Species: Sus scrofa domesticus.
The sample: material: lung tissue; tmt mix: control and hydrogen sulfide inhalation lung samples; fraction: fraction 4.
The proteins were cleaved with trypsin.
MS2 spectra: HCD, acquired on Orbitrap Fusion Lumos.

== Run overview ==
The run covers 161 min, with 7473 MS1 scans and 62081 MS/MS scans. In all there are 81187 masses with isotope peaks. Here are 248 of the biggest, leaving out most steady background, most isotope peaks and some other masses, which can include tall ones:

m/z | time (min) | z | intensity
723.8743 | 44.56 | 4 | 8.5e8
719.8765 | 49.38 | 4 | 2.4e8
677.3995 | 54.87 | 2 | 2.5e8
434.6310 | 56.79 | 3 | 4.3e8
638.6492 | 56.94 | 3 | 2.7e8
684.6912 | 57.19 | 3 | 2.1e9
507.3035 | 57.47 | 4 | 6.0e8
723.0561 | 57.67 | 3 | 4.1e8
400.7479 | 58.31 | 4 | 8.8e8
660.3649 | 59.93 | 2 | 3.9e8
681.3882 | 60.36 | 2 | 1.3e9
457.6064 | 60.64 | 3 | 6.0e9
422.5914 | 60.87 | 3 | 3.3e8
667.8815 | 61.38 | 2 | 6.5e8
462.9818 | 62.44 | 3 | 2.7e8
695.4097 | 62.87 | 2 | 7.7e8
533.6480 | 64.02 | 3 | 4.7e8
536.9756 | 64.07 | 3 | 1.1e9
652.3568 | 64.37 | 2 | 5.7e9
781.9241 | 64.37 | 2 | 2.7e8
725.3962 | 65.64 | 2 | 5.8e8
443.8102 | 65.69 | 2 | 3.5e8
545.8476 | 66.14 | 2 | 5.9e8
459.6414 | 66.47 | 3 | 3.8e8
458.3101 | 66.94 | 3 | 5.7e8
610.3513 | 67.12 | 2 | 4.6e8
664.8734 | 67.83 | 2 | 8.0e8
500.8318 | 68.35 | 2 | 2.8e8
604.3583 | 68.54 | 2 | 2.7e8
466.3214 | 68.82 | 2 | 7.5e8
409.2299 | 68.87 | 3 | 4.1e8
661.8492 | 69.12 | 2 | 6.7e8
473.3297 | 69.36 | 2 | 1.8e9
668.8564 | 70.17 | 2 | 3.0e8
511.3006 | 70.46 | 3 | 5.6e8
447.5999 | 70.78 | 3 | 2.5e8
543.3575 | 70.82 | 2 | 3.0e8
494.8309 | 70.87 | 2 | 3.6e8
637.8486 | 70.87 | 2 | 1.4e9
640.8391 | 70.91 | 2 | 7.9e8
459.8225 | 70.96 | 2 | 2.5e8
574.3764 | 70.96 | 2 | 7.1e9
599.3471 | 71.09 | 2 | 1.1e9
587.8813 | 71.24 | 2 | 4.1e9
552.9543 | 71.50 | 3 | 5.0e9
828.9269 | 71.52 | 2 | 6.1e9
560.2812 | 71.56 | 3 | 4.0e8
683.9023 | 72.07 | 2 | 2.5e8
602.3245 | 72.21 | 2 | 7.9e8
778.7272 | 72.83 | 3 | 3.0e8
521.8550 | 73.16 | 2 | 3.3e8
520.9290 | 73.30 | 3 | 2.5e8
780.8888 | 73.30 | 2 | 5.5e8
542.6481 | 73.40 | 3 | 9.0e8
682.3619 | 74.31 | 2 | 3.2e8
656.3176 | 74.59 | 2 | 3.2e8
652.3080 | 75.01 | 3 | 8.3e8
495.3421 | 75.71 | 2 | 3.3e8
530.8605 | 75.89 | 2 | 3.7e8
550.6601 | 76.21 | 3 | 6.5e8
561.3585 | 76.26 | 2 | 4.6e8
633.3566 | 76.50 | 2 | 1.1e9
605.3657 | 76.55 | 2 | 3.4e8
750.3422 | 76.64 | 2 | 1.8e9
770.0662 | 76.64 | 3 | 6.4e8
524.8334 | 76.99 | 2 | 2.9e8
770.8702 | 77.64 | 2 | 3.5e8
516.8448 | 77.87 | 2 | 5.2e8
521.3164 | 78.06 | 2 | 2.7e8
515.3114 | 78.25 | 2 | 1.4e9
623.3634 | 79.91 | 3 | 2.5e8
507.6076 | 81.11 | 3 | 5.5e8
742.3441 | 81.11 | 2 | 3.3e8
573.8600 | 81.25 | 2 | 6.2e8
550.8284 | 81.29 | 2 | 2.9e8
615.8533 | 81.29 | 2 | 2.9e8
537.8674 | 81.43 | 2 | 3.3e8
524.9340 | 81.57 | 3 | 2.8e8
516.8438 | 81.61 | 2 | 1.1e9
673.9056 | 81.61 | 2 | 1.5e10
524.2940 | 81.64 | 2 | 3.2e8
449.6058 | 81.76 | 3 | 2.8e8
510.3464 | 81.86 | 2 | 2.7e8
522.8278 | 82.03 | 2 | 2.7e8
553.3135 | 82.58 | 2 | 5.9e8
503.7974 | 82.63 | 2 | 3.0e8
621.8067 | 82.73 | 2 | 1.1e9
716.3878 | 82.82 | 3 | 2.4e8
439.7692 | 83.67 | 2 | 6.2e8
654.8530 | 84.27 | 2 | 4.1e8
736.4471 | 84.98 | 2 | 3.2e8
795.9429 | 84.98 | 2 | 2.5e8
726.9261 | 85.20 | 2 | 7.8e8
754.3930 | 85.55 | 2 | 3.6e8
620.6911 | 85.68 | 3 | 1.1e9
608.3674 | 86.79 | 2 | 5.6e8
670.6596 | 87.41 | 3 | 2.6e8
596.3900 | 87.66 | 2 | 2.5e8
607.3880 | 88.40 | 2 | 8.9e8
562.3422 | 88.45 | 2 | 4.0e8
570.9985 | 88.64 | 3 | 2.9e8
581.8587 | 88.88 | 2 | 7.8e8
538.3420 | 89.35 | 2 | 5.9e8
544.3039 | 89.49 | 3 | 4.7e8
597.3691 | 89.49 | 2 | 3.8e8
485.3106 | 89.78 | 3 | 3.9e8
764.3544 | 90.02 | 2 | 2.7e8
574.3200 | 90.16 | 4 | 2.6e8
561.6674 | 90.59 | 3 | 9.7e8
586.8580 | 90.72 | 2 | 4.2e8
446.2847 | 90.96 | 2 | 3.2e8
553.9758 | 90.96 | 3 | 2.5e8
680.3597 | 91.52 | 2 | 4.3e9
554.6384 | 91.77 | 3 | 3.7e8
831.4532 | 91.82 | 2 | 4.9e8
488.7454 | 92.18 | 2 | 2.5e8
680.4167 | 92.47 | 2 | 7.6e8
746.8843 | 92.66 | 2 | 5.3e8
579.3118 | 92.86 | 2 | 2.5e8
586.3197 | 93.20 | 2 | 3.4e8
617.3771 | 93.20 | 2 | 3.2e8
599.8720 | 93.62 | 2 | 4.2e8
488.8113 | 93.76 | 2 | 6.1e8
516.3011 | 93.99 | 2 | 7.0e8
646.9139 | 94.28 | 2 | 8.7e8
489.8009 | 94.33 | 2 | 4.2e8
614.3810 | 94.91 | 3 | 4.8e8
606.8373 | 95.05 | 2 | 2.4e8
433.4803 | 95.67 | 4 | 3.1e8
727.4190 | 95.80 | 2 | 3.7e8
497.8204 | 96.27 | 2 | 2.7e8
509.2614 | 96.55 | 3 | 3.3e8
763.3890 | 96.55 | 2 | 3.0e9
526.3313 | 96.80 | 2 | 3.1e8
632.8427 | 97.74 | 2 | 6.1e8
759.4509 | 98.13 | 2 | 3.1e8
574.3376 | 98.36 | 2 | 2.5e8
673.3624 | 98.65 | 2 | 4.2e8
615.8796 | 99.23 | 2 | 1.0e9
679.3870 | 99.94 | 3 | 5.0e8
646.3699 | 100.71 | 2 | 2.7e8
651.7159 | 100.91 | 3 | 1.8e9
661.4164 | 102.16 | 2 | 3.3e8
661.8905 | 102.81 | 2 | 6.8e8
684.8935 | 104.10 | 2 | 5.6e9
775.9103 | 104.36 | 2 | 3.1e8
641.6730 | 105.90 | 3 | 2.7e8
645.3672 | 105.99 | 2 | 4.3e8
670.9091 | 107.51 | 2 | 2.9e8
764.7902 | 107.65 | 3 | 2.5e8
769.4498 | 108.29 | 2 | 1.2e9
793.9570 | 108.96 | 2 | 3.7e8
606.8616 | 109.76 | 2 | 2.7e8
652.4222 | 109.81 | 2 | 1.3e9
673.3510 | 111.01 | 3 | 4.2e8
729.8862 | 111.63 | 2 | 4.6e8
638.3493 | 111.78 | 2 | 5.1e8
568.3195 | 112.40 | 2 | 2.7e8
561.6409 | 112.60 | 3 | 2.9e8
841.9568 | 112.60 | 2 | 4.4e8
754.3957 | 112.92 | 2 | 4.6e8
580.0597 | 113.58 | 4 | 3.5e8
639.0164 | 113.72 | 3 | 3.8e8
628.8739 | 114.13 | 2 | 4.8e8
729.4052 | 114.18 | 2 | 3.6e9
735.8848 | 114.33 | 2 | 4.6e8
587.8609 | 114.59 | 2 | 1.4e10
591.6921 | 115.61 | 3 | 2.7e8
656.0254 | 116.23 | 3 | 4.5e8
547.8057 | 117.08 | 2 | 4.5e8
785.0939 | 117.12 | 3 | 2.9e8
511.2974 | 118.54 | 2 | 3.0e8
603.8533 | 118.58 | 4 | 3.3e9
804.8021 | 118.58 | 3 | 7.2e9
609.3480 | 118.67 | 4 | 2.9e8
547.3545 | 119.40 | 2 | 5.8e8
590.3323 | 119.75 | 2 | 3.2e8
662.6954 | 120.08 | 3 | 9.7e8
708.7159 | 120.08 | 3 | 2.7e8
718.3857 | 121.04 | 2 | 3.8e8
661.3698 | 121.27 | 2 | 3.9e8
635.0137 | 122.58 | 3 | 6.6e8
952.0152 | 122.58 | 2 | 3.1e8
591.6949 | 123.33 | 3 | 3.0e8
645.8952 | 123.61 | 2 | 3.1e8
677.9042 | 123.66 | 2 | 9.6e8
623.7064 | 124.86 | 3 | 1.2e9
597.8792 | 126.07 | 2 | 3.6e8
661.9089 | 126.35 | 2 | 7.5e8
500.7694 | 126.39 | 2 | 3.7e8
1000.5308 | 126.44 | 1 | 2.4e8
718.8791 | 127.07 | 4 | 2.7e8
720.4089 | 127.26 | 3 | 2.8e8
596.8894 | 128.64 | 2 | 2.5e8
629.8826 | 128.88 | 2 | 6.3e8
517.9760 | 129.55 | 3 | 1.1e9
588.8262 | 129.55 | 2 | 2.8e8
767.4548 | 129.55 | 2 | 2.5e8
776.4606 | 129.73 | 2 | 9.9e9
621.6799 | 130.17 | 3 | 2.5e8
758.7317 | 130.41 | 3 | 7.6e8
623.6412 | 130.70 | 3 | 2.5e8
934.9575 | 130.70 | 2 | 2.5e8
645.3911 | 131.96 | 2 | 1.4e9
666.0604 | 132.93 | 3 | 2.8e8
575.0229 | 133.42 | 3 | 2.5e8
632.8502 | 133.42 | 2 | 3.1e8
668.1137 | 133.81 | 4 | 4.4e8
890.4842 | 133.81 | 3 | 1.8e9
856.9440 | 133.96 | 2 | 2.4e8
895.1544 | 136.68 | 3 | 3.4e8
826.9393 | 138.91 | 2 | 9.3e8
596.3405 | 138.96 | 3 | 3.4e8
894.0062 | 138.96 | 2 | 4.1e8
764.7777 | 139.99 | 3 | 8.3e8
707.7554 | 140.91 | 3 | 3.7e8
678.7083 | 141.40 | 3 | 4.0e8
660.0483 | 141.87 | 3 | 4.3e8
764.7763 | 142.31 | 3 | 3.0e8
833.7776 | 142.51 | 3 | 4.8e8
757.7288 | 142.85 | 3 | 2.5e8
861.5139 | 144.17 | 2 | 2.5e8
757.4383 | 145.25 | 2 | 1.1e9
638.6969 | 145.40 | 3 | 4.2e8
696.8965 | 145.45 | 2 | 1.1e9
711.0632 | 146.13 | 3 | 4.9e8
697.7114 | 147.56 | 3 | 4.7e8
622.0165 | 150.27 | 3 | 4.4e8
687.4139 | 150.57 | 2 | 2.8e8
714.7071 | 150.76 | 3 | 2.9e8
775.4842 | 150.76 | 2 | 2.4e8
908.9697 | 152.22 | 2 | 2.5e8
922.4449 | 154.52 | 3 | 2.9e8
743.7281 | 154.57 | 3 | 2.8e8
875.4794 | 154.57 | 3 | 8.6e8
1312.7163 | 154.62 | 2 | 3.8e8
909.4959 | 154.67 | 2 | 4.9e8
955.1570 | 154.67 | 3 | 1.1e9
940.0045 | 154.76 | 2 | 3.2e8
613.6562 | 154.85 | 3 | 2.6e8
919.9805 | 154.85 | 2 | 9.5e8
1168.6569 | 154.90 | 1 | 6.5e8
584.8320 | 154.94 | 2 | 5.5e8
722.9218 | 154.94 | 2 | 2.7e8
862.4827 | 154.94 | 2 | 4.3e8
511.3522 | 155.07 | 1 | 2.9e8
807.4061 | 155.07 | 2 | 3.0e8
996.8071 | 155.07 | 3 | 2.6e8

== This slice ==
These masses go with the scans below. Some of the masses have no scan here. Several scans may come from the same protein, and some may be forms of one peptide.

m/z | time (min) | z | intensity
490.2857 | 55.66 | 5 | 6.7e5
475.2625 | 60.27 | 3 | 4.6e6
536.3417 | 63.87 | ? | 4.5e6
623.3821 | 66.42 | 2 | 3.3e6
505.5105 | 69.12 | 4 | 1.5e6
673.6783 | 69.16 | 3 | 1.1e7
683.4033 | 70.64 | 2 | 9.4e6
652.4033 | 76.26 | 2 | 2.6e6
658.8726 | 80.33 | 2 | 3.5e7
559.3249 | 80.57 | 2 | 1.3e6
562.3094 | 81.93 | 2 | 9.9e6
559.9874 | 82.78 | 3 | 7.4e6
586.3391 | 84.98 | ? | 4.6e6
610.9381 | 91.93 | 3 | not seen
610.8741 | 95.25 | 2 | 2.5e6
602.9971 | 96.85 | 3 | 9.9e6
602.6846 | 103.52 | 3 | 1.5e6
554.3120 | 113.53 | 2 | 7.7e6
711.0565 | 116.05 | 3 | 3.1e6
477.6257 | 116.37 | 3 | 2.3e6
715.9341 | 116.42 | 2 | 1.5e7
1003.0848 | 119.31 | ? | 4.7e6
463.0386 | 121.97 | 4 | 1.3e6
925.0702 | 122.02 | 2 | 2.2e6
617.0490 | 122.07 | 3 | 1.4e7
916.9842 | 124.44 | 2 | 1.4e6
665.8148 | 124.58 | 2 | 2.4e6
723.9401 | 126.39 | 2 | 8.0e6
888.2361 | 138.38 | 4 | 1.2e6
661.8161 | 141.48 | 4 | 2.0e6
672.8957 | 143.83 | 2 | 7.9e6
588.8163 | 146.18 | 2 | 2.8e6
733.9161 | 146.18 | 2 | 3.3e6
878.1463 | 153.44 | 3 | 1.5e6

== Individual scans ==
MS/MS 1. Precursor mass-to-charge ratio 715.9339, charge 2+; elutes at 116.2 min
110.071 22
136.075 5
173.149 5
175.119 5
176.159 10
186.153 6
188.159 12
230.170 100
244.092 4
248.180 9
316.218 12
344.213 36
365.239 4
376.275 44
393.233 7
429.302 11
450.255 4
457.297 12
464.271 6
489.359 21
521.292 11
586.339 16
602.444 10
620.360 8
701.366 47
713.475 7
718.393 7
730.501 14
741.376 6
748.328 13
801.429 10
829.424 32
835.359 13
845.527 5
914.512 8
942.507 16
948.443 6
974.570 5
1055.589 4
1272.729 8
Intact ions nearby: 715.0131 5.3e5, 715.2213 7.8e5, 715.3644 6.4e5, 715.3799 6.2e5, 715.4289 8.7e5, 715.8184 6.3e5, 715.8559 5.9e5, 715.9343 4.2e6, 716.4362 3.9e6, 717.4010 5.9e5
Peak labels:
230.170	tag ion
701.366	b4
376.275	y1
344.213	b1
829.424	b5
489.359	y2
942.507	b6
586.339	b3
730.501	y4
457.297	b2
316.218	a1
429.302	a2
801.429	a5
602.444	y3
914.512	a6
713.475	y4-NH3
845.527	y5
974.570	y6
244.092	internal DQ
1055.589	b7
First choice: [TMT6plex]-NLEDQLLK[TMT6plex] 99%
From: Raftlin, lipid raft linker 1 (RFTN1, A0A8D1Y2K5)

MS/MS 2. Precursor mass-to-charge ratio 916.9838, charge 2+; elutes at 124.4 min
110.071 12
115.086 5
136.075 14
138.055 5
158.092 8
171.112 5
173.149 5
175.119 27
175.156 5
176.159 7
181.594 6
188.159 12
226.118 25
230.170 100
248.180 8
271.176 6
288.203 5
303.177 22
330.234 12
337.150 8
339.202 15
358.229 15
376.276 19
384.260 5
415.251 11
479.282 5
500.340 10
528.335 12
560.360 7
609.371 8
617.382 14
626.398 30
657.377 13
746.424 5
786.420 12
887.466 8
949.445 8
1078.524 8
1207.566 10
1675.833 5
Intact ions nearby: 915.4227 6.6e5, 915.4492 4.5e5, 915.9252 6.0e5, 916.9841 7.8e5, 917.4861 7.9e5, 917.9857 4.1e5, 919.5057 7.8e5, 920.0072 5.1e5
Peak labels:
230.170	tag ion
626.398	y5
175.119	y1
358.229	b1
339.202	internal PQL
136.075	imm(Y)
657.377	b4
786.420	b5
528.335	b3
330.234	a1
415.251	b2
1207.566	b8
500.340	a3
609.371	y5-NH3
1078.524	b7
158.092	y1-NH3
271.176	y2-NH3
288.203	y2
384.260	y3-NH3
First choice: [TMT6plex]-QGLEEEYEPQLLR 99%
From: Syncoilin, intermediate filament protein (SYNC, A0A8D1Z5M2)

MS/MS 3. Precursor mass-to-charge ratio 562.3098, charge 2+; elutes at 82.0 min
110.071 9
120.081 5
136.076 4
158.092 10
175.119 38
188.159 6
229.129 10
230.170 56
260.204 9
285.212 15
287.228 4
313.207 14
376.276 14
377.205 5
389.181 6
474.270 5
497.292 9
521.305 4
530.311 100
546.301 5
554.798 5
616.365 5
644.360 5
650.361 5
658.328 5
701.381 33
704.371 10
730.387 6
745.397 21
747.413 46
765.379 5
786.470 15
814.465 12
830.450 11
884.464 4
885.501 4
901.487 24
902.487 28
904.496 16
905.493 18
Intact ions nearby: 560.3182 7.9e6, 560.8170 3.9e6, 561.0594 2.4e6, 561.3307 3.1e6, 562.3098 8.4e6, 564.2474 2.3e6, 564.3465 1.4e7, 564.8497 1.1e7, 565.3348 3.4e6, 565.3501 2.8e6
Peak labels:
530.311	parent-CH4SO++
230.170	tag ion
747.413	y7
175.119	y1
701.381	b5-CH4SO
814.465	b6-CH4SO
158.092	y1-NH3
229.129	y2-NH3
497.292	b3-CH4SO
730.387	y7-NH3
389.181	internal PSFG
120.081	imm(F)
546.301	y5-NH3
644.360	b4-CH4SO
765.379	b5
377.205	b1
650.361	y6
885.501	b7-CH4SO
First choice: [TMT6plex]-M[Oxidation]PSFGLAR 99%
From: Periaxin (PRX, A0A8D1Q964)

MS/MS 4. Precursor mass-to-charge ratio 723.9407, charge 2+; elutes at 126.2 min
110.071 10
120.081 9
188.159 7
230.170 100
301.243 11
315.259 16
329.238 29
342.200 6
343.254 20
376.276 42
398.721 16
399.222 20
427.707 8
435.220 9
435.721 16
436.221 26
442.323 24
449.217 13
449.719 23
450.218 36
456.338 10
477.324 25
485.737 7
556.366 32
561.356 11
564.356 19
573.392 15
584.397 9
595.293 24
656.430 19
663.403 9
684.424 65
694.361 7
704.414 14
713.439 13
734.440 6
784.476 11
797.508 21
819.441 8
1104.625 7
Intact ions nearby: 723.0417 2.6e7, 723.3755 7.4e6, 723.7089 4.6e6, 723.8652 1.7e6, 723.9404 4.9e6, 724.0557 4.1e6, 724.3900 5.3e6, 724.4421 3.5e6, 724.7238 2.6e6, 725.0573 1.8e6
Peak labels:
230.170	tag ion
376.276	y1
477.324	y2
343.254	b1
315.259	a1
713.439	b4
784.476	b5
456.338	b2
584.397	b3
663.403	y3
1104.625	y7
734.440	y4
First choice: [TMT6plex]-ILQEAWTK[TMT6plex] 99%
From: Translation initiation factor eIF2B subunit delta (A0A480YH90)
Apparently also in the isolation window: [TMT6plex]-VINQILTEM[Oxidation]DGM[Oxidation]STK[TMT6plex], 3+, precursor 724.05. Ions: b2 442.323, b3 556.366, y3 564.356, b4 684.424, b5 797.508

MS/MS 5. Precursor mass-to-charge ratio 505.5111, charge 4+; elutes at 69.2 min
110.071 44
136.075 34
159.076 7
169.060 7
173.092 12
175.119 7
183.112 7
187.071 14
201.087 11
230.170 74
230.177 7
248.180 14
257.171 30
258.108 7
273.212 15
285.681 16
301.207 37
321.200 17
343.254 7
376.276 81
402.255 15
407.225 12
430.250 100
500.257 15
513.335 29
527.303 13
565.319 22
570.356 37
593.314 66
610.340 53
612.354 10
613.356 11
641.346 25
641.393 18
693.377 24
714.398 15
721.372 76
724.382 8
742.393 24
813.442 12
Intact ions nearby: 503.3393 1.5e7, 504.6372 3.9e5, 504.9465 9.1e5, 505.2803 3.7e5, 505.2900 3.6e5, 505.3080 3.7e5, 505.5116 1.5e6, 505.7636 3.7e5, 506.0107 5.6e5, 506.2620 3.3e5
Peak labels:
430.250	b2
376.276	y1
721.372	b4
230.170	tag ion
593.314	b3
110.071	imm(H)
570.356	y3
301.207	b1
136.075	imm(Y)
257.171	y2++
513.335	y2
693.377	a4
565.319	a3
641.393	y4
321.200	y4++
285.681	y3++
402.255	a2
500.257	y8++
273.212	a1
187.071	internal EG
407.225	y6++
173.092	internal AE-CO
813.442	y6
201.087	internal AE
169.060	internal EG-H2O
258.108	internal AEG
159.076	internal EG-CO
First choice: [TMT6plex]-AEYQVAEGEGDAGHK[TMT6plex] 99%
From: Periaxin (PRX, A0A8D1Q964)

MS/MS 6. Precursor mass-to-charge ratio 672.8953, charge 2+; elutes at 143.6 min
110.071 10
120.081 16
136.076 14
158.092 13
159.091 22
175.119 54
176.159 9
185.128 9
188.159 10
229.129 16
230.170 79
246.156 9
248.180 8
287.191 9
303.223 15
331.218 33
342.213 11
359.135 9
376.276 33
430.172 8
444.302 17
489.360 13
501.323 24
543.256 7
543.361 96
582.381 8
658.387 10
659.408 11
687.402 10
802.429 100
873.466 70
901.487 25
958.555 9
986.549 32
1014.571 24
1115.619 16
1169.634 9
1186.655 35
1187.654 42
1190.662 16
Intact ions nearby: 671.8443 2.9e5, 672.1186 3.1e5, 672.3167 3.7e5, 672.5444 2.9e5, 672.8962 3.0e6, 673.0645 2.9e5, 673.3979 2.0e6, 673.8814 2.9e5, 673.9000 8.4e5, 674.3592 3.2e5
Peak labels:
802.429	b5
543.361	y5
230.170	tag ion
873.466	b6
175.119	y1
331.218	b1
986.549	b7
901.487	y8
501.323	b3
1014.571	y9
159.091	imm(W)
444.302	b2
229.129	y2-NH3
303.223	a1
158.092	y1-NH3
342.213	y3-NH3
659.408	a4
658.387	y6
687.402	b4
958.555	a7
246.156	y2
185.128	internal AL
359.135	internal GWD
430.172	internal GWDA
First choice: [TMT6plex]-TLGWDALLAR 99%
From: Serine/threonine-protein kinase N1 (PKN1, A0A8D1XTE1)

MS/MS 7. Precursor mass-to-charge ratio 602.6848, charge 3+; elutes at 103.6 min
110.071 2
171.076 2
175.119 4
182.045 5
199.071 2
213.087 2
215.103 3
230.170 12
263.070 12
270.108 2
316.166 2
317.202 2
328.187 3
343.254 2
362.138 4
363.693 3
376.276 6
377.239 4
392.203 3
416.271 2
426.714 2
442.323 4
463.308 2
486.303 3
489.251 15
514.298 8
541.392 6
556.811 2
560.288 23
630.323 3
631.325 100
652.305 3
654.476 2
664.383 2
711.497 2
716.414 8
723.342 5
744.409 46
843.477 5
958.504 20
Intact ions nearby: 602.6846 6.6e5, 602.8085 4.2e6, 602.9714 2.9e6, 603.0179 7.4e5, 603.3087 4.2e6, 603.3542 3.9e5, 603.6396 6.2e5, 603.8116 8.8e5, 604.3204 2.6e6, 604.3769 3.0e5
Peak labels:
230.170	tag ion
376.276	y1
541.392	b3
442.323	b2
711.497	b5
664.383	y4
463.308	y2
654.476	b4
343.254	b1
First choice: [TMT6plex]-LVVLGSSQESNSK[TMT6plex] 90%
From: Tetratricopeptide repeat protein 28 (A0A4X1VIE4)

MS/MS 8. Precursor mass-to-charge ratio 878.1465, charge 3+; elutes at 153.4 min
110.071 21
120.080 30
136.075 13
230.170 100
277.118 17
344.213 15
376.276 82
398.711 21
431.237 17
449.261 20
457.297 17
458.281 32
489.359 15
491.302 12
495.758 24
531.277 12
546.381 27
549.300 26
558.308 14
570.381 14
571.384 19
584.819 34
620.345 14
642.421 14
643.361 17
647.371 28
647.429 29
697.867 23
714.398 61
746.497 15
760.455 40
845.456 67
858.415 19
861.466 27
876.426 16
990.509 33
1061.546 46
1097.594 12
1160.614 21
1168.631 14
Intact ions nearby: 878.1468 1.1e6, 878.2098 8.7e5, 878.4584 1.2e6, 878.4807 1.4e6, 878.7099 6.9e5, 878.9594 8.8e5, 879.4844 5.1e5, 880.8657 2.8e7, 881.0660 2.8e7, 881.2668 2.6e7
Peak labels:
230.170	tag ion
376.276	y1
845.456	y5
714.398	b5
1061.546	b8
990.509	b7
458.281	b2
120.080	imm(F)
861.466	b6
1160.614	b9
277.118	internal FE
643.361	b4
620.345	y3
491.302	y2
First choice: [TMT6plex]-IN[Deamidated]NAAFEAVVVTNTIPQEDK[TMT6plex] 55%; or [TMT6plex]-INN[Deamidated]AAFEAVVVTNTIPQEDK[TMT6plex] 40%
From: Toll-like receptor 9 (A0A8D0XSZ2)

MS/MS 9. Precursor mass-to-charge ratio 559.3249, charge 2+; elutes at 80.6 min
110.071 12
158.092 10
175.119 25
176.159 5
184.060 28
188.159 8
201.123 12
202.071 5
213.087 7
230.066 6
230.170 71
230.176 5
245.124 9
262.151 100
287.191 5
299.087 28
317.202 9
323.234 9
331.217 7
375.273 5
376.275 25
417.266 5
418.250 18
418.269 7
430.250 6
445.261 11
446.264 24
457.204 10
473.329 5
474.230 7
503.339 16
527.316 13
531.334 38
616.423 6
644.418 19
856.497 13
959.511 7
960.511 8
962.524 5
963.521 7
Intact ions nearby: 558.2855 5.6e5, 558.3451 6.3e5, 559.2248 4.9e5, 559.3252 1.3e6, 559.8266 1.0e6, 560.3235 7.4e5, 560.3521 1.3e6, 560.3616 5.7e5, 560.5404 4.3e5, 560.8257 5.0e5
Peak labels:
262.151	y2
230.170	tag ion
531.334	b3
175.119	y1
644.418	b4
418.250	b2
503.339	a3
856.497	b6
201.123	internal SL
158.092	y1-NH3
457.204	y4-NH3
245.124	y2-NH3
331.217	b1
474.230	y4
213.087	internal PD
616.423	a4
First choice: [TMT6plex]-TSLIPDSR 99%
From: ArfGAP with FG repeats 2 (AGFG2, A0A8D1S8K2)

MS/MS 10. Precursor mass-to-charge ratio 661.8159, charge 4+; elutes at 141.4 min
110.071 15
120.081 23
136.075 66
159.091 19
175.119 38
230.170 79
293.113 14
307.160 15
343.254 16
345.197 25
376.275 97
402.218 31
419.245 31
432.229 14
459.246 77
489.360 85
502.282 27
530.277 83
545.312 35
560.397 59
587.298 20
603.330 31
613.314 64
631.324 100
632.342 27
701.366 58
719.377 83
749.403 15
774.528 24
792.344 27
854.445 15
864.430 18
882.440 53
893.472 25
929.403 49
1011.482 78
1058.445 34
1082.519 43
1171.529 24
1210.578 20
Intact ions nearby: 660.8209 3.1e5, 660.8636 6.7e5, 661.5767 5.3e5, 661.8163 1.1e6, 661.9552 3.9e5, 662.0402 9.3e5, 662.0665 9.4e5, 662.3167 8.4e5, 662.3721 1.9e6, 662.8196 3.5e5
Peak labels:
631.324	b4
530.277	b3
230.170	tag ion
459.246	y3
613.314	b4-H2O
929.403	y7
175.119	y1
1058.445	y8
603.330	a4
402.218	b2
502.282	a3
792.344	y6
345.197	b1
1171.529	y9
120.081	imm(F)
159.091	imm(W)
110.071	imm(H)
First choice: [TMT6plex]-N[Deamidated]GQTVSGLDANWLEHMSDHFR 99%
From: Raftlin, lipid raft linker 1 (RFTN1, A0A8D1Y2K5)

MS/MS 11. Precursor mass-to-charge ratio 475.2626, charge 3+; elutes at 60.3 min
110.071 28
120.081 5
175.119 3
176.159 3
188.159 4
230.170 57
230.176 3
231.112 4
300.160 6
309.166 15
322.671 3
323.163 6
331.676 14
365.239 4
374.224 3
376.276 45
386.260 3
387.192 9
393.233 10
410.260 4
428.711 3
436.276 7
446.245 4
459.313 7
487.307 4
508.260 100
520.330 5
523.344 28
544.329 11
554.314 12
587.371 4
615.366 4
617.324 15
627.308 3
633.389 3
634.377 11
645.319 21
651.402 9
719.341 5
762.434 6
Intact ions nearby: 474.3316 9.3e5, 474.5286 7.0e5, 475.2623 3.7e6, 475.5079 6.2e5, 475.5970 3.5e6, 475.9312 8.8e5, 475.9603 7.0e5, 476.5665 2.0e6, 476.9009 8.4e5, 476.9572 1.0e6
Peak labels:
508.260	b2
230.170	tag ion
376.276	y1
523.344	y2
110.071	imm(H)
645.319	b3
617.324	a3
634.377	y3-NH3
393.233	b1
387.192	b4++
651.402	y3
323.163	b3++
762.434	y4-NH3
120.081	imm(F)
365.239	a1
633.389	y3-H2O
627.308	b3-H2O
First choice: [TMT6plex]-YDHQQFK[TMT6plex] 99%
From: DNA methyltransferase 1-associated protein 1 (DMAP1, A0A8D0U0Q1)

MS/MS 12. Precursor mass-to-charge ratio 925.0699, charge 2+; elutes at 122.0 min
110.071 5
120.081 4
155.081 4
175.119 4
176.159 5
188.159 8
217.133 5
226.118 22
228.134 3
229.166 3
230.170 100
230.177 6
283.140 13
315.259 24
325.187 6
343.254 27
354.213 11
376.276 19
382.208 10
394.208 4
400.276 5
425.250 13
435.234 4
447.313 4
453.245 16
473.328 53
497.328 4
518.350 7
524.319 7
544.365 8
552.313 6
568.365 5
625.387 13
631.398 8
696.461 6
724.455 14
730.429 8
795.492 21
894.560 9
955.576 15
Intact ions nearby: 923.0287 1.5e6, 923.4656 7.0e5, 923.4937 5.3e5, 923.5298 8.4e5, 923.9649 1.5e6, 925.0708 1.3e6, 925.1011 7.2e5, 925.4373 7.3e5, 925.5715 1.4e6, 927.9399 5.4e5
Peak labels:
230.170	tag ion
473.328	y2
343.254	b1
315.259	a1
226.118	internal PQ
795.492	b7
376.276	y1
453.245	internal PGAGVA
955.576	y7
724.455	b6
283.140	internal PGAG
625.387	b5
382.208	internal PGAGV
894.560	b8
631.398	y4
544.365	y3
325.187	internal VPQ
696.461	a6
568.365	b4
497.328	b3
155.081	internal PG
228.134	internal QV
First choice: [TMT6plex]-LPGAGVAVPQVSAPK[TMT6plex] 99%
From: Periaxin (PRX, A0A8D1Q964)

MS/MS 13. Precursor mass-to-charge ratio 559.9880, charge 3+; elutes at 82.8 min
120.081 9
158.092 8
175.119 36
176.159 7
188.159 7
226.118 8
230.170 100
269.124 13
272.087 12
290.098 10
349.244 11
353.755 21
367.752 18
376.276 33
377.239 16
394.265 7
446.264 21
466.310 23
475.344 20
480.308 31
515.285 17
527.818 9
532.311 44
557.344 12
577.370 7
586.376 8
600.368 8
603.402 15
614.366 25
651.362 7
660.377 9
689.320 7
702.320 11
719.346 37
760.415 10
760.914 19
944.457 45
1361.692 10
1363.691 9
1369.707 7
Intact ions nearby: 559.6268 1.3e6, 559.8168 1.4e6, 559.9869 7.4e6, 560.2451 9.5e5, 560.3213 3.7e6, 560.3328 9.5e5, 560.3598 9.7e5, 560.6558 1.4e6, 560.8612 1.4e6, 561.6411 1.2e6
Peak labels:
230.170	tag ion
944.457	y8
719.346	y6
175.119	y1
480.308	b4++
614.366	b7++
367.752	b2++
377.239	b1
269.124	internal PGN
557.344	b6++
702.320	y6-NH3
349.244	a1
120.081	imm(F)
226.118	y3++
158.092	y1-NH3
651.362	y9++
First choice: [TMT6plex]-FK[TMT6plex]PQPGNFER 99%
From: Sorting and assembly machinery component 50 homolog (SAMM50, A0A8D0RR00)

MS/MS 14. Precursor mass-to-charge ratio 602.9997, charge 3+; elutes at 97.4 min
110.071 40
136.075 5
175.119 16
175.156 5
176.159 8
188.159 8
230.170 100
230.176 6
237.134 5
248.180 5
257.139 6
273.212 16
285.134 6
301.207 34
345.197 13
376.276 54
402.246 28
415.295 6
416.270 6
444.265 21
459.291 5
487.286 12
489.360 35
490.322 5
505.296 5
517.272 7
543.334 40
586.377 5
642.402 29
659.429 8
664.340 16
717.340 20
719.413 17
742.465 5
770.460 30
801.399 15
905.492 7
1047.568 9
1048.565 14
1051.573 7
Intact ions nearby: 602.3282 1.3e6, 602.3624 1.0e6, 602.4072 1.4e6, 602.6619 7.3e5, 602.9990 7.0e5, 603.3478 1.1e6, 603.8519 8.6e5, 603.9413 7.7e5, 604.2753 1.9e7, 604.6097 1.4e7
Peak labels:
230.170	tag ion
110.071	imm(H)
543.334	b3
770.460	b5
642.402	b4
402.246	y4
444.265	b2
175.119	y1
664.340	y6
801.399	y7
345.197	b1
517.272	y5
416.270	a2
742.465	a5
First choice: [TMT6plex]-DVVVQHVHFDGLGR 99%
From: Sorting and assembly machinery component 50 homolog (SAMM50, A0A8D0RR00)

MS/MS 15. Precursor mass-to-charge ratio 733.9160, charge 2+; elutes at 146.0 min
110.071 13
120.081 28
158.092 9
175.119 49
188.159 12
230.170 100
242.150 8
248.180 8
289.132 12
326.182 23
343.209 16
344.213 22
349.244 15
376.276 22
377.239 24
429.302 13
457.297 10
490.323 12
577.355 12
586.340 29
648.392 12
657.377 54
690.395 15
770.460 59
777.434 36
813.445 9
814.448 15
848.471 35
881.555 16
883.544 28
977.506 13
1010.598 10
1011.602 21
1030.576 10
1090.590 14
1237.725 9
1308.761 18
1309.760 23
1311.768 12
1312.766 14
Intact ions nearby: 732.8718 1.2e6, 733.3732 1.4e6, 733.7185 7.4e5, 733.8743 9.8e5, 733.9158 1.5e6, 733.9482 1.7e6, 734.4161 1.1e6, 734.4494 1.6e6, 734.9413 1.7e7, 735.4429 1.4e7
Peak labels:
230.170	tag ion
175.119	y1
777.434	b5
848.471	b6
120.081	imm(F)
377.239	b1
690.395	y6
349.244	a1
1090.590	y10
977.506	y9
577.355	b3
648.392	b4
490.323	b2
289.132	y2-NH3
1030.576	b8-H2O
158.092	y1-NH3
First choice: [TMT6plex]-FLSAEAISIMR 99%
From: Serine/threonine-protein kinase N1 (PKN1, A0A8D1XTE1)
Apparently also in the isolation window: [TMT6plex]-GGIEALLQLPAR, 2+, precursor 733.95. Ions: y3 343.209, b2 344.213, b3 457.297, b4 586.340, b5 657.377, b6 770.460, y8 881.555, b7 883.544, y9 1010.598, b8 1011.602

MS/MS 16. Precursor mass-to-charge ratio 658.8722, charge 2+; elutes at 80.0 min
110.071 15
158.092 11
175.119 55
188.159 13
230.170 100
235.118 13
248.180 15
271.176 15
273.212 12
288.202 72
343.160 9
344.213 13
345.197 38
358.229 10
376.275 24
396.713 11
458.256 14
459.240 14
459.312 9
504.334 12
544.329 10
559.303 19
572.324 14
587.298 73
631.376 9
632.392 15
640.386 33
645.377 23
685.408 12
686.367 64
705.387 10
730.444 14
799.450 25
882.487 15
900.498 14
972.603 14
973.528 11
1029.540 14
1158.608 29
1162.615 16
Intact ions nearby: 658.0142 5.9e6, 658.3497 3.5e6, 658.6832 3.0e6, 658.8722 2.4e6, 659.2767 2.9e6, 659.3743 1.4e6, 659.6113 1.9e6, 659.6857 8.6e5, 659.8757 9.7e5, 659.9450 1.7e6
Peak labels:
230.170	tag ion
587.298	b3
288.202	y2
175.119	y1
559.303	a3
271.176	y2-NH3
730.444	y6
1029.540	b7
458.256	b2
344.213	b1
158.092	y1-NH3
973.528	y8
First choice: [TMT6plex]-NNEEVTLIR 60%; or [TMT6plex]-NNEVETLIR 35%
From: E3 ubiquitin-protein ligase HERC2 (HERC2, A0A0B8RTL9), if the peptide is right

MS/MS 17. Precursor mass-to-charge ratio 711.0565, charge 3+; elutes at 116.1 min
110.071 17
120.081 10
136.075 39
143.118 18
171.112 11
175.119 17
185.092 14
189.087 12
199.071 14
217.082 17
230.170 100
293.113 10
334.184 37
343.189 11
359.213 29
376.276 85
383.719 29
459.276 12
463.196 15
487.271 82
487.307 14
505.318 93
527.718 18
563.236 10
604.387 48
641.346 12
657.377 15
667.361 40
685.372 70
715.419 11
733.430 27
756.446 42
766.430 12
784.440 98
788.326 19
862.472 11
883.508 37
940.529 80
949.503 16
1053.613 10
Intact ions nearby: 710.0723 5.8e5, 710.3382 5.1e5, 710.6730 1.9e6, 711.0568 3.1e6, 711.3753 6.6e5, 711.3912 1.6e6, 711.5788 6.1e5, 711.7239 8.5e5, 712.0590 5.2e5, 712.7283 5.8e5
Peak labels:
230.170	tag ion
784.440	b5
505.318	y2
376.276	y1
487.271	b2
940.529	b7
685.372	b4
604.387	y3
756.446	a5
667.361	b4-H2O
883.508	b6
359.213	b1
733.430	y4
143.118	internal GL-CO
217.082	internal ES
949.503	y6
657.377	a4
199.071	internal ES-H2O
487.307	y2-H2O
766.430	b5-H2O
189.087	internal ES-CO
459.276	a2
171.112	internal GL
715.419	y4-H2O
862.472	y5
1053.613	b8
First choice: [TMT6plex]-EQPTVVGLESEEVEK[TMT6plex] 99%
From: mRNA-decapping enzyme 1A (DCP1A, I3LHS8)

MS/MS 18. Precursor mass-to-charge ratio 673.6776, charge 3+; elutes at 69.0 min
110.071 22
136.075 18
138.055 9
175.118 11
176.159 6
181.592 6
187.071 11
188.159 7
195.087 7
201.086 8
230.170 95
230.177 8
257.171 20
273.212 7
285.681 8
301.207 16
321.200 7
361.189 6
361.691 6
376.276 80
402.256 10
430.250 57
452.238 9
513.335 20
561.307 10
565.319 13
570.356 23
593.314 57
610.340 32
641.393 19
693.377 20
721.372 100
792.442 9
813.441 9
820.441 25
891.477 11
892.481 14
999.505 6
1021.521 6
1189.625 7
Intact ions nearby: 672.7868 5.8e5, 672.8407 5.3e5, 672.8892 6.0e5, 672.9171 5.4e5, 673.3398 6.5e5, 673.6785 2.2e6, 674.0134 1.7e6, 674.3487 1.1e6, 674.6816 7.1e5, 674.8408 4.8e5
Same neutral mass as scan 5, at another charge and at about the same time. Shared peaks include scan 5's y1, y2, y2++, y3, y3++, y4, y4++ and y6.
Peak labels:
721.372	b4
230.170	tag ion
376.276	y1
430.250	b2
593.314	b3
820.441	b5
570.356	y3
110.071	imm(H)
693.377	a4
257.171	y2++
513.335	y2
641.393	y4
136.075	imm(Y)
301.207	b1
565.319	a3
187.071	internal EG
891.477	b6
402.256	a2
813.441	y6
792.442	a5
201.086	internal AE
285.681	y3++
195.087	internal GH
321.200	y4++
273.212	a1
999.505	y8
First choice: [TMT6plex]-AEYQVAEGEGDAGHK[TMT6plex] 99%
From: Periaxin (PRX, A0A8D1Q964)

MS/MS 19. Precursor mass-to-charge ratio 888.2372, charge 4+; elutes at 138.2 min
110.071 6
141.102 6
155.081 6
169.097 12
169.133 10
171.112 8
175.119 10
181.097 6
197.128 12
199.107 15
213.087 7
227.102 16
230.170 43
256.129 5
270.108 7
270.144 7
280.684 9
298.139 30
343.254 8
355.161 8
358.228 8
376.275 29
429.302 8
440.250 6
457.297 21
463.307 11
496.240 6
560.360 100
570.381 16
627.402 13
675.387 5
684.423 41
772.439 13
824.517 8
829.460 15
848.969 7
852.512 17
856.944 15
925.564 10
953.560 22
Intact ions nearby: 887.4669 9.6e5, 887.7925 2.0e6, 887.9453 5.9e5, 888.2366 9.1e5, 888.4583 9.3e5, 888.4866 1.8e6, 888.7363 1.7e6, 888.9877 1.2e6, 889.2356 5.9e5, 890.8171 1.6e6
Peak labels:
560.360	y3
230.170	tag ion
684.423	b6
298.139	internal PAE
376.275	y1
953.560	b9
457.297	b3
852.512	b8
227.102	internal EP
570.381	b4
199.107	internal TP
829.460	y6
627.402	b5
772.439	y5
169.097	internal PA
197.128	internal PV
463.307	y2
169.133	internal PV-CO
925.564	a9
280.684	y3++
355.161	internal PEAG
429.302	a3
171.112	internal LG
358.228	b2
824.517	a8
270.108	internal GPD
213.087	internal PD
270.144	internal PAT
141.102	internal PA-CO
181.097	internal TP-H2O
155.081	internal GP
496.240	internal PTPAE
256.129	internal PAS
675.387	y4
First choice: [TMT6plex]-AGVLGGPATPASGPTPTPAEPVVPEAGLGPDPSK[TMT6plex] 90%
From: DNA methyltransferase 1-associated protein 1 (DMAP1, A0A8D0U0Q1)

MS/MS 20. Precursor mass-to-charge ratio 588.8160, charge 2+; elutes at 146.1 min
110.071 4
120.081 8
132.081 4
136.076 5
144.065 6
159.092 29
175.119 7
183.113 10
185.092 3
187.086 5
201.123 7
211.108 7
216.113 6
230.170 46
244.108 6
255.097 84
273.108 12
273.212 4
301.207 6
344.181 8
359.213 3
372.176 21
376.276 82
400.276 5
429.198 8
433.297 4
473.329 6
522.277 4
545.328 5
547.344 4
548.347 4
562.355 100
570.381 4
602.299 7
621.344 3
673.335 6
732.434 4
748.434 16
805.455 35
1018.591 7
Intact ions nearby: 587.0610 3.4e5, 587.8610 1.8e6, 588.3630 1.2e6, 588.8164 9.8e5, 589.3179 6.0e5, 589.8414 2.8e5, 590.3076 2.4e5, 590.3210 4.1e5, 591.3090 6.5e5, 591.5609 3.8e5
Peak labels:
562.355	y2
255.097	b2-H2O
376.276	y1
230.170	tag ion
805.455	y4
159.092	imm(W)
372.176	b3
748.434	y3
273.108	b2
429.198	b4
344.181	a3
244.108	internal GW
216.113	internal GW-CO
144.065	b1
545.328	y2-NH3
First choice: [Acetyl]-TEVGWWK[TMT6plex] 99%
From: Proline rich 15 like (PRR15L, A0A8D0JLX6)

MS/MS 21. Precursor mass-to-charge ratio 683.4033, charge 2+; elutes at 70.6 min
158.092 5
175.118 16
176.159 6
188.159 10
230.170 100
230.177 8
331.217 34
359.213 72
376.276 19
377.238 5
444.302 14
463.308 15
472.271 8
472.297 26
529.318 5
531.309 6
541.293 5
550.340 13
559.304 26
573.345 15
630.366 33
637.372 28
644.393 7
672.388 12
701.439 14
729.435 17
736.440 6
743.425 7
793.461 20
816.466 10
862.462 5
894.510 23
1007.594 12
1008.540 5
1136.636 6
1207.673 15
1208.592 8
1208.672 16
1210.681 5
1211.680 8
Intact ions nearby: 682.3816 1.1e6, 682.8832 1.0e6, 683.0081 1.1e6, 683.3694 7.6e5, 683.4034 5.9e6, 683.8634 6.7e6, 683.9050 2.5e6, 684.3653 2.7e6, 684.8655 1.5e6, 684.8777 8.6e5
Peak labels:
230.170	tag ion
359.213	b1
331.217	a1
630.366	b4
637.372	y4
472.297	b2
894.510	y7
793.461	y6
376.276	y1
729.435	b5
573.345	b3
463.308	y2
701.439	a5
444.302	a2
550.340	y3
1007.594	y8
816.466	b6
736.440	y5
First choice: [TMT6plex]-EITGVSSSK[TMT6plex] 99%
From: Translation initiation factor eIF2B subunit delta (A0A480YH90)

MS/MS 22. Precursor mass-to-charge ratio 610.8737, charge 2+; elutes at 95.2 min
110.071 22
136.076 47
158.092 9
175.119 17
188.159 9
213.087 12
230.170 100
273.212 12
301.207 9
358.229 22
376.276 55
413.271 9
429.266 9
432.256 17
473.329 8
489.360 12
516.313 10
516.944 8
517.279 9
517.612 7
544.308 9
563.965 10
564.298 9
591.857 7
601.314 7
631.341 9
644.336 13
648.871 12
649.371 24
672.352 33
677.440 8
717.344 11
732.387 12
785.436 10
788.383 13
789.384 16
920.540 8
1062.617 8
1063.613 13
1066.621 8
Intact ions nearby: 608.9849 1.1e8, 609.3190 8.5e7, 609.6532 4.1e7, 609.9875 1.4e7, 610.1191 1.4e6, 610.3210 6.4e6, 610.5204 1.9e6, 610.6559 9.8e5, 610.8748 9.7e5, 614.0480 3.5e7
Peak labels:
230.170	tag ion
376.276	y1
358.229	b2
732.387	b5
273.212	a1
489.360	y2
516.313	a3
631.341	b4
301.207	b1
544.308	b3
677.440	y4
920.540	y6
First choice: [TMT6plex]-AGWSTIK[TMT6plex] 99%
From: Mast cell expressed membrane protein 1 (A0A8D0XBG5)

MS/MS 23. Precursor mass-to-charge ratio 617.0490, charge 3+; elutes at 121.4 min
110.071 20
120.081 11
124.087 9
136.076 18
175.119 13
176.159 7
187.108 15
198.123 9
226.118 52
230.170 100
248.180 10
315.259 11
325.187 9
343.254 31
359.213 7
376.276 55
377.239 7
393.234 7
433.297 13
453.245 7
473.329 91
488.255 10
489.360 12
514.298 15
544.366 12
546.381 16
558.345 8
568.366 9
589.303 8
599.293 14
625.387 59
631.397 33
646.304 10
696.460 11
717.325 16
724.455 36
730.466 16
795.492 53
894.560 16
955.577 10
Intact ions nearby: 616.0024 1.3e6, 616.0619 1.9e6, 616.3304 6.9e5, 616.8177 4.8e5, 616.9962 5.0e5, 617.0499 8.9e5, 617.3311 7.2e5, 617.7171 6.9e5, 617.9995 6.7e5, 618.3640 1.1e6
The same neutral mass as scan 12, in a different charge state. Recurring here: scan 12's b6, b7, b8, y1, y2, y3, y4 and y7.
Peak labels:
230.170	tag ion
473.329	y2
625.387	b5
376.276	y1
795.492	b7
226.118	internal PQ
724.455	b6
631.397	y4
343.254	b1
730.466	y5
894.560	b8
187.108	internal VS
544.366	y3
315.259	a1
696.460	a6
955.577	y7
325.187	internal VPQ
198.123	internal PQ-CO
568.366	b4
453.245	internal PGAGVA
First choice: [TMT6plex]-LPGAGVAVPQVSAPK[TMT6plex] 99%
From: Periaxin (PRX, A0A8D1Q964)

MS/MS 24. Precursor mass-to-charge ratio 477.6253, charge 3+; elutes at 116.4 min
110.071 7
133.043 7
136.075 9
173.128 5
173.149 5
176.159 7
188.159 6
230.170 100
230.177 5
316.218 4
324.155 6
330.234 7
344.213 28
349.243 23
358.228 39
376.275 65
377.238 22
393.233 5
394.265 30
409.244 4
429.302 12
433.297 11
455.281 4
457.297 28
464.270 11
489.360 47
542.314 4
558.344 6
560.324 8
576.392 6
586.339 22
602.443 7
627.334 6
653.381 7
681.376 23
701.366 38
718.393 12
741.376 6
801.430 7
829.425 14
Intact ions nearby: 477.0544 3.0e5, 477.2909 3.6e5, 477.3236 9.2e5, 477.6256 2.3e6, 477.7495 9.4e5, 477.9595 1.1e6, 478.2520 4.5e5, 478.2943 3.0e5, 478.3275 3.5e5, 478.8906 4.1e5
Same neutral mass as scan 1, at another charge and at about the same time. Recurring here: that scan's b1, b2, b3, b4, b5, y1, y2 and y3.
Peak labels:
230.170	tag ion
376.275	y1
489.360	y2
701.366	b4
344.213	b1
457.297	b2
586.339	b3
829.425	b5
429.302	a2
801.430	a5
602.443	y3
558.344	a3
316.218	a1
First choice: [TMT6plex]-NLEDQLLK[TMT6plex] 99%
From: Raftlin, lipid raft linker 1 (RFTN1, A0A8D1Y2K5)

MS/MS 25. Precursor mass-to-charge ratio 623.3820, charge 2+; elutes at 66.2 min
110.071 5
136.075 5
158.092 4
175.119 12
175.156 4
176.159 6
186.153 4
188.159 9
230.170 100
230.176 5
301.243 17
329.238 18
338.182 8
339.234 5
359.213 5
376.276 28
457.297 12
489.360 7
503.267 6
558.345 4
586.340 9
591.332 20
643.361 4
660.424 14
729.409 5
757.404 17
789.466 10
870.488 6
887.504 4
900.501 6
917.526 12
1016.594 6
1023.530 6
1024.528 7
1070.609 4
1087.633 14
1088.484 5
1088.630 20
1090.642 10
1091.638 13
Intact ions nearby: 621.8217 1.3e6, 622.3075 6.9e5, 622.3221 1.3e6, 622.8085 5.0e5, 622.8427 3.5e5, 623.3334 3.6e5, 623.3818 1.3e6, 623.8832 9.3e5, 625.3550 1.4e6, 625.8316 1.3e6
Peak labels:
230.170	tag ion
376.276	y1
329.238	b1
301.243	a1
757.404	b5
660.424	y4
457.297	b2
917.526	y6
789.466	y5
586.340	b3
489.360	y2
870.488	b6
900.501	y6-NH3
729.409	a5
558.345	a3
643.361	b4
First choice: [TMT6plex]-VQEGNLK[TMT6plex] 99%
From: Mast cell expressed membrane protein 1 (A0A8D0XBG5)

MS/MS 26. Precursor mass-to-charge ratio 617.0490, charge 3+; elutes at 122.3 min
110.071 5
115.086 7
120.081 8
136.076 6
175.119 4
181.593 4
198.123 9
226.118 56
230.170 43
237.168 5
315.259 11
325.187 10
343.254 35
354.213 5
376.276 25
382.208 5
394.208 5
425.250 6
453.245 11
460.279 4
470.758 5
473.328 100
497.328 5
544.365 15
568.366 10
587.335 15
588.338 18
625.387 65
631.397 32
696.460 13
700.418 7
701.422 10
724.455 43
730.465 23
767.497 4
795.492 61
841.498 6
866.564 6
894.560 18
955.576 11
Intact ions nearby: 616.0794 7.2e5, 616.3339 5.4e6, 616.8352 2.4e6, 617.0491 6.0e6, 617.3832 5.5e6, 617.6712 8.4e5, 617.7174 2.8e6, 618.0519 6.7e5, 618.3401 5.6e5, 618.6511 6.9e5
Same precursor as scan 23. Recurring here: scan 23's b7, b8, y1, y2, y3, y4, y5 and y7.
Peak labels:
473.328	y2
625.387	b5
795.492	b7
226.118	internal PQ
724.455	b6
230.170	tag ion
343.254	b1
631.397	y4
376.276	y1
730.465	y5
894.560	b8
544.365	y3
696.460	a6
955.576	y7
315.259	a1
453.245	internal PGAGVA
568.366	b4
325.187	internal VPQ
198.123	internal PQ-CO
841.498	y6-NH3
866.564	a8
497.328	b3
382.208	internal PGAGV
237.168	y2++
767.497	a7
First choice: [TMT6plex]-LPGAGVAVPQVSAPK[TMT6plex] 99%
From: Periaxin (PRX, A0A8D1Q964)

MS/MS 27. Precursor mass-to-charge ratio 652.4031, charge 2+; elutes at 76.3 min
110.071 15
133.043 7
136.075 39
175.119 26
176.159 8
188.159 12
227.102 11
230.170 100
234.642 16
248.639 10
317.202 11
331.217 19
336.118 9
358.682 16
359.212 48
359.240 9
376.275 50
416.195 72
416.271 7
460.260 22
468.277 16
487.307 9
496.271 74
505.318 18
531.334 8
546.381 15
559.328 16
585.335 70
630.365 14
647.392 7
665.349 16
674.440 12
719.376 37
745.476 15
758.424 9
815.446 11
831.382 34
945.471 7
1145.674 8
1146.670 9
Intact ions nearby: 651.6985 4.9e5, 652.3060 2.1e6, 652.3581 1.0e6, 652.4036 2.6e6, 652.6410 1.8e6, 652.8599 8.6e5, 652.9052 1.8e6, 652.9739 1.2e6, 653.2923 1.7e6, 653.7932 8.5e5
Peak labels:
230.170	tag ion
376.275	y1
359.212	b1
460.260	b2
331.217	a1
559.328	b3
745.476	y5
546.381	y3
630.365	b4
674.440	y4
815.446	b6
758.424	b5
531.334	a3
First choice: [TMT6plex]-ETVAQGLK[TMT6plex] 99%
From: Protein SAAL1 (SAAL1, A0A8D0MVW4)

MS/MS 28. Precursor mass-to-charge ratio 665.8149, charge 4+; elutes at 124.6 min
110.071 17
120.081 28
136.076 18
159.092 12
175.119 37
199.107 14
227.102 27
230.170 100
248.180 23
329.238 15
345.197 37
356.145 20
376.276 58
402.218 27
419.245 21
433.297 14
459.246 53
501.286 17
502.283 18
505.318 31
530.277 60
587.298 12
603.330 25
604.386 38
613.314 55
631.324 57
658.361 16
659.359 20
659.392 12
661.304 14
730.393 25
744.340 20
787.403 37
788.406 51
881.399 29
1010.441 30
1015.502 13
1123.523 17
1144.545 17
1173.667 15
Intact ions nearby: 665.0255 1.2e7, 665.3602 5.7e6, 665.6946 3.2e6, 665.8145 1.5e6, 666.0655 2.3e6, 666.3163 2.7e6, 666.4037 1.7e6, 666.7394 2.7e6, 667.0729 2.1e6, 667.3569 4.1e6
Compared with scan 10, this peptide measures about 16.00 Da heavier. Recurring here: that scan's b1, b2, b3, b4, y1 and y3.
Peak labels:
230.170	tag ion
530.277	b3
631.324	b4
613.314	b4-H2O
459.246	y3
345.197	b1
175.119	y1
1010.441	y8-CH4SO
881.399	y7-CH4SO
120.081	imm(F)
402.218	b2
603.330	a4
730.393	b5
744.340	y6-CH4SO
502.283	a3
110.071	imm(H)
1123.523	y9-CH4SO
661.304	y5
159.092	imm(W)
First choice: [TMT6plex]-N[Deamidated]GQTVSGLDANWLEHM[Oxidation]SDHFR 90%
From: Raftlin, lipid raft linker 1 (RFTN1, A0A8D1Y2K5)

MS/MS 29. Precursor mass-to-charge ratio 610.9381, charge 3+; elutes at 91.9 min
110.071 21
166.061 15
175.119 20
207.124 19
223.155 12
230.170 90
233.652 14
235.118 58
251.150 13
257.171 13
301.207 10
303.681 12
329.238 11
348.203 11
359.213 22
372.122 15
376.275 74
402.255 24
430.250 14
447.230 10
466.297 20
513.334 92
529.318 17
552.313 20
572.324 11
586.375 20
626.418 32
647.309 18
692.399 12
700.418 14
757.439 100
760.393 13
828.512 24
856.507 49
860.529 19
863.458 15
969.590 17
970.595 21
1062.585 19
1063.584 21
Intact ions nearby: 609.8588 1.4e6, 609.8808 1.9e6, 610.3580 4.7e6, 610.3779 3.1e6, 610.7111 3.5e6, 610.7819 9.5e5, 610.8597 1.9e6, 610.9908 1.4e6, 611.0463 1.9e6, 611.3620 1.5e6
Peak labels: -
First choice: no peptide assigned

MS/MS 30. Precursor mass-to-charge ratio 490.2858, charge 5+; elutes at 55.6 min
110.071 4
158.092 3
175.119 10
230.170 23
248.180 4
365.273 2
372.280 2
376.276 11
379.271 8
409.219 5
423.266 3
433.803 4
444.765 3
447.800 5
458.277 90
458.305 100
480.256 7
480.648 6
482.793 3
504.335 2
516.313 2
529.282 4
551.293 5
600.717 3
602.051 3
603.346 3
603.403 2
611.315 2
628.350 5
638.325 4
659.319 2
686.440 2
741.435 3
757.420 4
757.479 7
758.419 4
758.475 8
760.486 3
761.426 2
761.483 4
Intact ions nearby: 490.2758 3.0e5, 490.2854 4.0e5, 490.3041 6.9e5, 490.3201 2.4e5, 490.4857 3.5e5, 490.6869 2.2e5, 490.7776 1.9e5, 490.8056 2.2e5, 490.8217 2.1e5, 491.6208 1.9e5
Peak labels:
230.170	tag ion
175.119	y1
379.271	b3++
480.256	y4
447.800	b4++
551.293	y5
409.219	y3
638.325	y6
110.071	imm(H)
158.092	y1-NH3
First choice: [TMT6plex]-K[TMT6plex]VAHSEK[TMT6plex]PGSTSAASFR 90%
From: Vesicle-associated membrane protein-associated protein A (VAPA, A0A5G2RB73)

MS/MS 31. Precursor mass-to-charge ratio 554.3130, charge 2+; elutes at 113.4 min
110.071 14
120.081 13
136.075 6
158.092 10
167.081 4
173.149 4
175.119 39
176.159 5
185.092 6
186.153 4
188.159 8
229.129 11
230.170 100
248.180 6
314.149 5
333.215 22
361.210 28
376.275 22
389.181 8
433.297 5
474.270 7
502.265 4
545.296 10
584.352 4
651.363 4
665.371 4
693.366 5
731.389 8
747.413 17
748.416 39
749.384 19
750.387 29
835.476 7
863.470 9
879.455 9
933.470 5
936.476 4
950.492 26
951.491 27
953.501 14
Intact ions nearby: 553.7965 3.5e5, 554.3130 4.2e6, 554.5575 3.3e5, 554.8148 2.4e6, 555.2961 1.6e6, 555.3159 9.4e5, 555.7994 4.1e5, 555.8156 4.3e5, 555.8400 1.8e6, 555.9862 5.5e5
Relative to scan 3, the neutral mass is about 15.99 Da lighter. The peaks in common include scan 3's y1 and y7. Shifted by that mass: that scan's b1 to 361.210, b5 to 749.384.
Peak labels:
230.170	tag ion
175.119	y1
361.210	b1
333.215	a1
749.384	b5
747.413	y7
120.081	imm(F)
229.129	y2-NH3
158.092	y1-NH3
545.296	b3
389.181	internal PSFG
502.265	internal PSFGL
First choice: [TMT6plex]-MPSFGLAR 99%
From: Periaxin (PRX, A0A8D1Q964)

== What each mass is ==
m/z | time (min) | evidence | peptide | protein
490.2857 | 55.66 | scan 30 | [TMT6plex]-K[TMT6plex]VAHSEK[TMT6plex]PGSTSAASFR | VAPA
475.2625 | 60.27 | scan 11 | [TMT6plex]-YDHQQFK[TMT6plex] | DMAP1
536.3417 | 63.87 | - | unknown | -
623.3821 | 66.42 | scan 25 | [TMT6plex]-VQEGNLK[TMT6plex] | Mast cell expressed membrane protein 1 (A0A8D0XBG5)
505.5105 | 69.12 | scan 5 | [TMT6plex]-AEYQVAEGEGDAGHK[TMT6plex] | PRX
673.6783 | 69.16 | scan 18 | [TMT6plex]-AEYQVAEGEGDAGHK[TMT6plex] | PRX
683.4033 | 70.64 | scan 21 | [TMT6plex]-EITGVSSSK[TMT6plex] | Translation initiation factor eIF2B subunit delta (A0A480YH90)
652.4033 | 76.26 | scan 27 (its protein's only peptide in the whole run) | [TMT6plex]-ETVAQGLK[TMT6plex] | SAAL1 (rests on one peptide)
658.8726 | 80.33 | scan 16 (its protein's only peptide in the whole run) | [TMT6plex]-NNEEVTLIR (uncertain) | HERC2, if the peptide is right (rests on one peptide)
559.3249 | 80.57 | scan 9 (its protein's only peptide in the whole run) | [TMT6plex]-TSLIPDSR | AGFG2 (rests on one peptide)
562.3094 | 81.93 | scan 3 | [TMT6plex]-M[Oxidation]PSFGLAR | PRX
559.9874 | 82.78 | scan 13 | [TMT6plex]-FK[TMT6plex]PQPGNFER | SAMM50
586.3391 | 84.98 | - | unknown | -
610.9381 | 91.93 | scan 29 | unknown | -
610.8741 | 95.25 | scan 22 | [TMT6plex]-AGWSTIK[TMT6plex] | Mast cell expressed membrane protein 1 (A0A8D0XBG5)
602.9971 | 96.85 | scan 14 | [TMT6plex]-DVVVQHVHFDGLGR | SAMM50
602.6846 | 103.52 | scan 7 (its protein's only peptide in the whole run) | [TMT6plex]-LVVLGSSQESNSK[TMT6plex] | Tetratricopeptide repeat protein 28 (A0A4X1VIE4) (rests on one peptide)
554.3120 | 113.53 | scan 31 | [TMT6plex]-MPSFGLAR | PRX
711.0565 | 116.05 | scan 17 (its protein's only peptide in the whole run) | [TMT6plex]-EQPTVVGLESEEVEK[TMT6plex] | DCP1A (rests on one peptide)
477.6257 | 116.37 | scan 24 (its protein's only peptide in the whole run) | [TMT6plex]-NLEDQLLK[TMT6plex] | RFTN1 (rests on one peptide)
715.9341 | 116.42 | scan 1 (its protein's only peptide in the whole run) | [TMT6plex]-NLEDQLLK[TMT6plex] | RFTN1 (rests on one peptide)
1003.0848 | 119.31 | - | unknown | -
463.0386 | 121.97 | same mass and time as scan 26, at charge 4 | [TMT6plex]-LPGAGVAVPQVSAPK[TMT6plex] | PRX
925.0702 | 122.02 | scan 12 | [TMT6plex]-LPGAGVAVPQVSAPK[TMT6plex] | PRX
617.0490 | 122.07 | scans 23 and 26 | [TMT6plex]-LPGAGVAVPQVSAPK[TMT6plex] | PRX
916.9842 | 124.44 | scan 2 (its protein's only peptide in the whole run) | [TMT6plex]-QGLEEEYEPQLLR | SYNC (rests on one peptide)
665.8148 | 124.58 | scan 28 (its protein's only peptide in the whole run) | [TMT6plex]-N[Deamidated]GQTVSGLDANWLEHM[Oxidation]SDHFR | RFTN1 (rests on one peptide)
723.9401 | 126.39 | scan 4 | [TMT6plex]-ILQEAWTK[TMT6plex] | Translation initiation factor eIF2B subunit delta (A0A480YH90)
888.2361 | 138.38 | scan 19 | [TMT6plex]-AGVLGGPATPASGPTPTPAEPVVPEAGLGPDPSK[TMT6plex] | DMAP1
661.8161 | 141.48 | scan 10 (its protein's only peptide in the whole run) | [TMT6plex]-N[Deamidated]GQTVSGLDANWLEHMSDHFR | RFTN1 (rests on one peptide)
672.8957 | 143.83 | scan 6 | [TMT6plex]-TLGWDALLAR | PKN1
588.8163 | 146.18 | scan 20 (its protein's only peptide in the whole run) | [Acetyl]-TEVGWWK[TMT6plex] | PRR15L (rests on one peptide)
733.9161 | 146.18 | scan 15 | [TMT6plex]-FLSAEAISIMR | PKN1
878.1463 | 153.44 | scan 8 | [TMT6plex]-IN[Deamidated]NAAFEAVVVTNTIPQEDK[TMT6plex] (site uncertain) | Toll-like receptor 9 (A0A8D0XSZ2)

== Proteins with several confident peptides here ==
- Scans 1, 10, 24 and 28: 2 peptides of Raftlin, lipid raft linker 1 (RFTN1, A0A8D1Y2K5). These scans cover residues 303-323 and 476-483 of its 573 residues.
- Scans 3, 5, 12, 18, 23, 26 and 31: 3 peptides of Periaxin (PRX, A0A8D1Q964). These scans cover residues 242-256, 1028-1035 and 1252-1266 of its 1421 residues.
- Scans 4 and 21: 2 peptides of Translation initiation factor eIF2B subunit delta (A0A480YH90). These scans cover residues 306-314 and 368-375 of its 546 residues.
- Scans 6 and 15: 2 peptides of Serine/threonine-protein kinase N1 (PKN1, A0A8D1XTE1). These scans cover residues 854-864 and 893-902 of its 959 residues.
- Scans 11 and 19: 2 peptides of DNA methyltransferase 1-associated protein 1 (DMAP1, A0A8D0U0Q1). These scans cover residues 178-184 and 401-434 of its 490 residues.
- Scans 13 and 14: 2 peptides of Sorting and assembly machinery component 50 homolog (SAMM50, A0A8D0RR00). These scans cover residues 123-136 and 256-265 of its 616 residues.
- Scans 22 and 25: 2 peptides of Mast cell expressed membrane protein 1 (A0A8D0XBG5). These scans cover residues 168-174 and 191-197 of its 229 residues.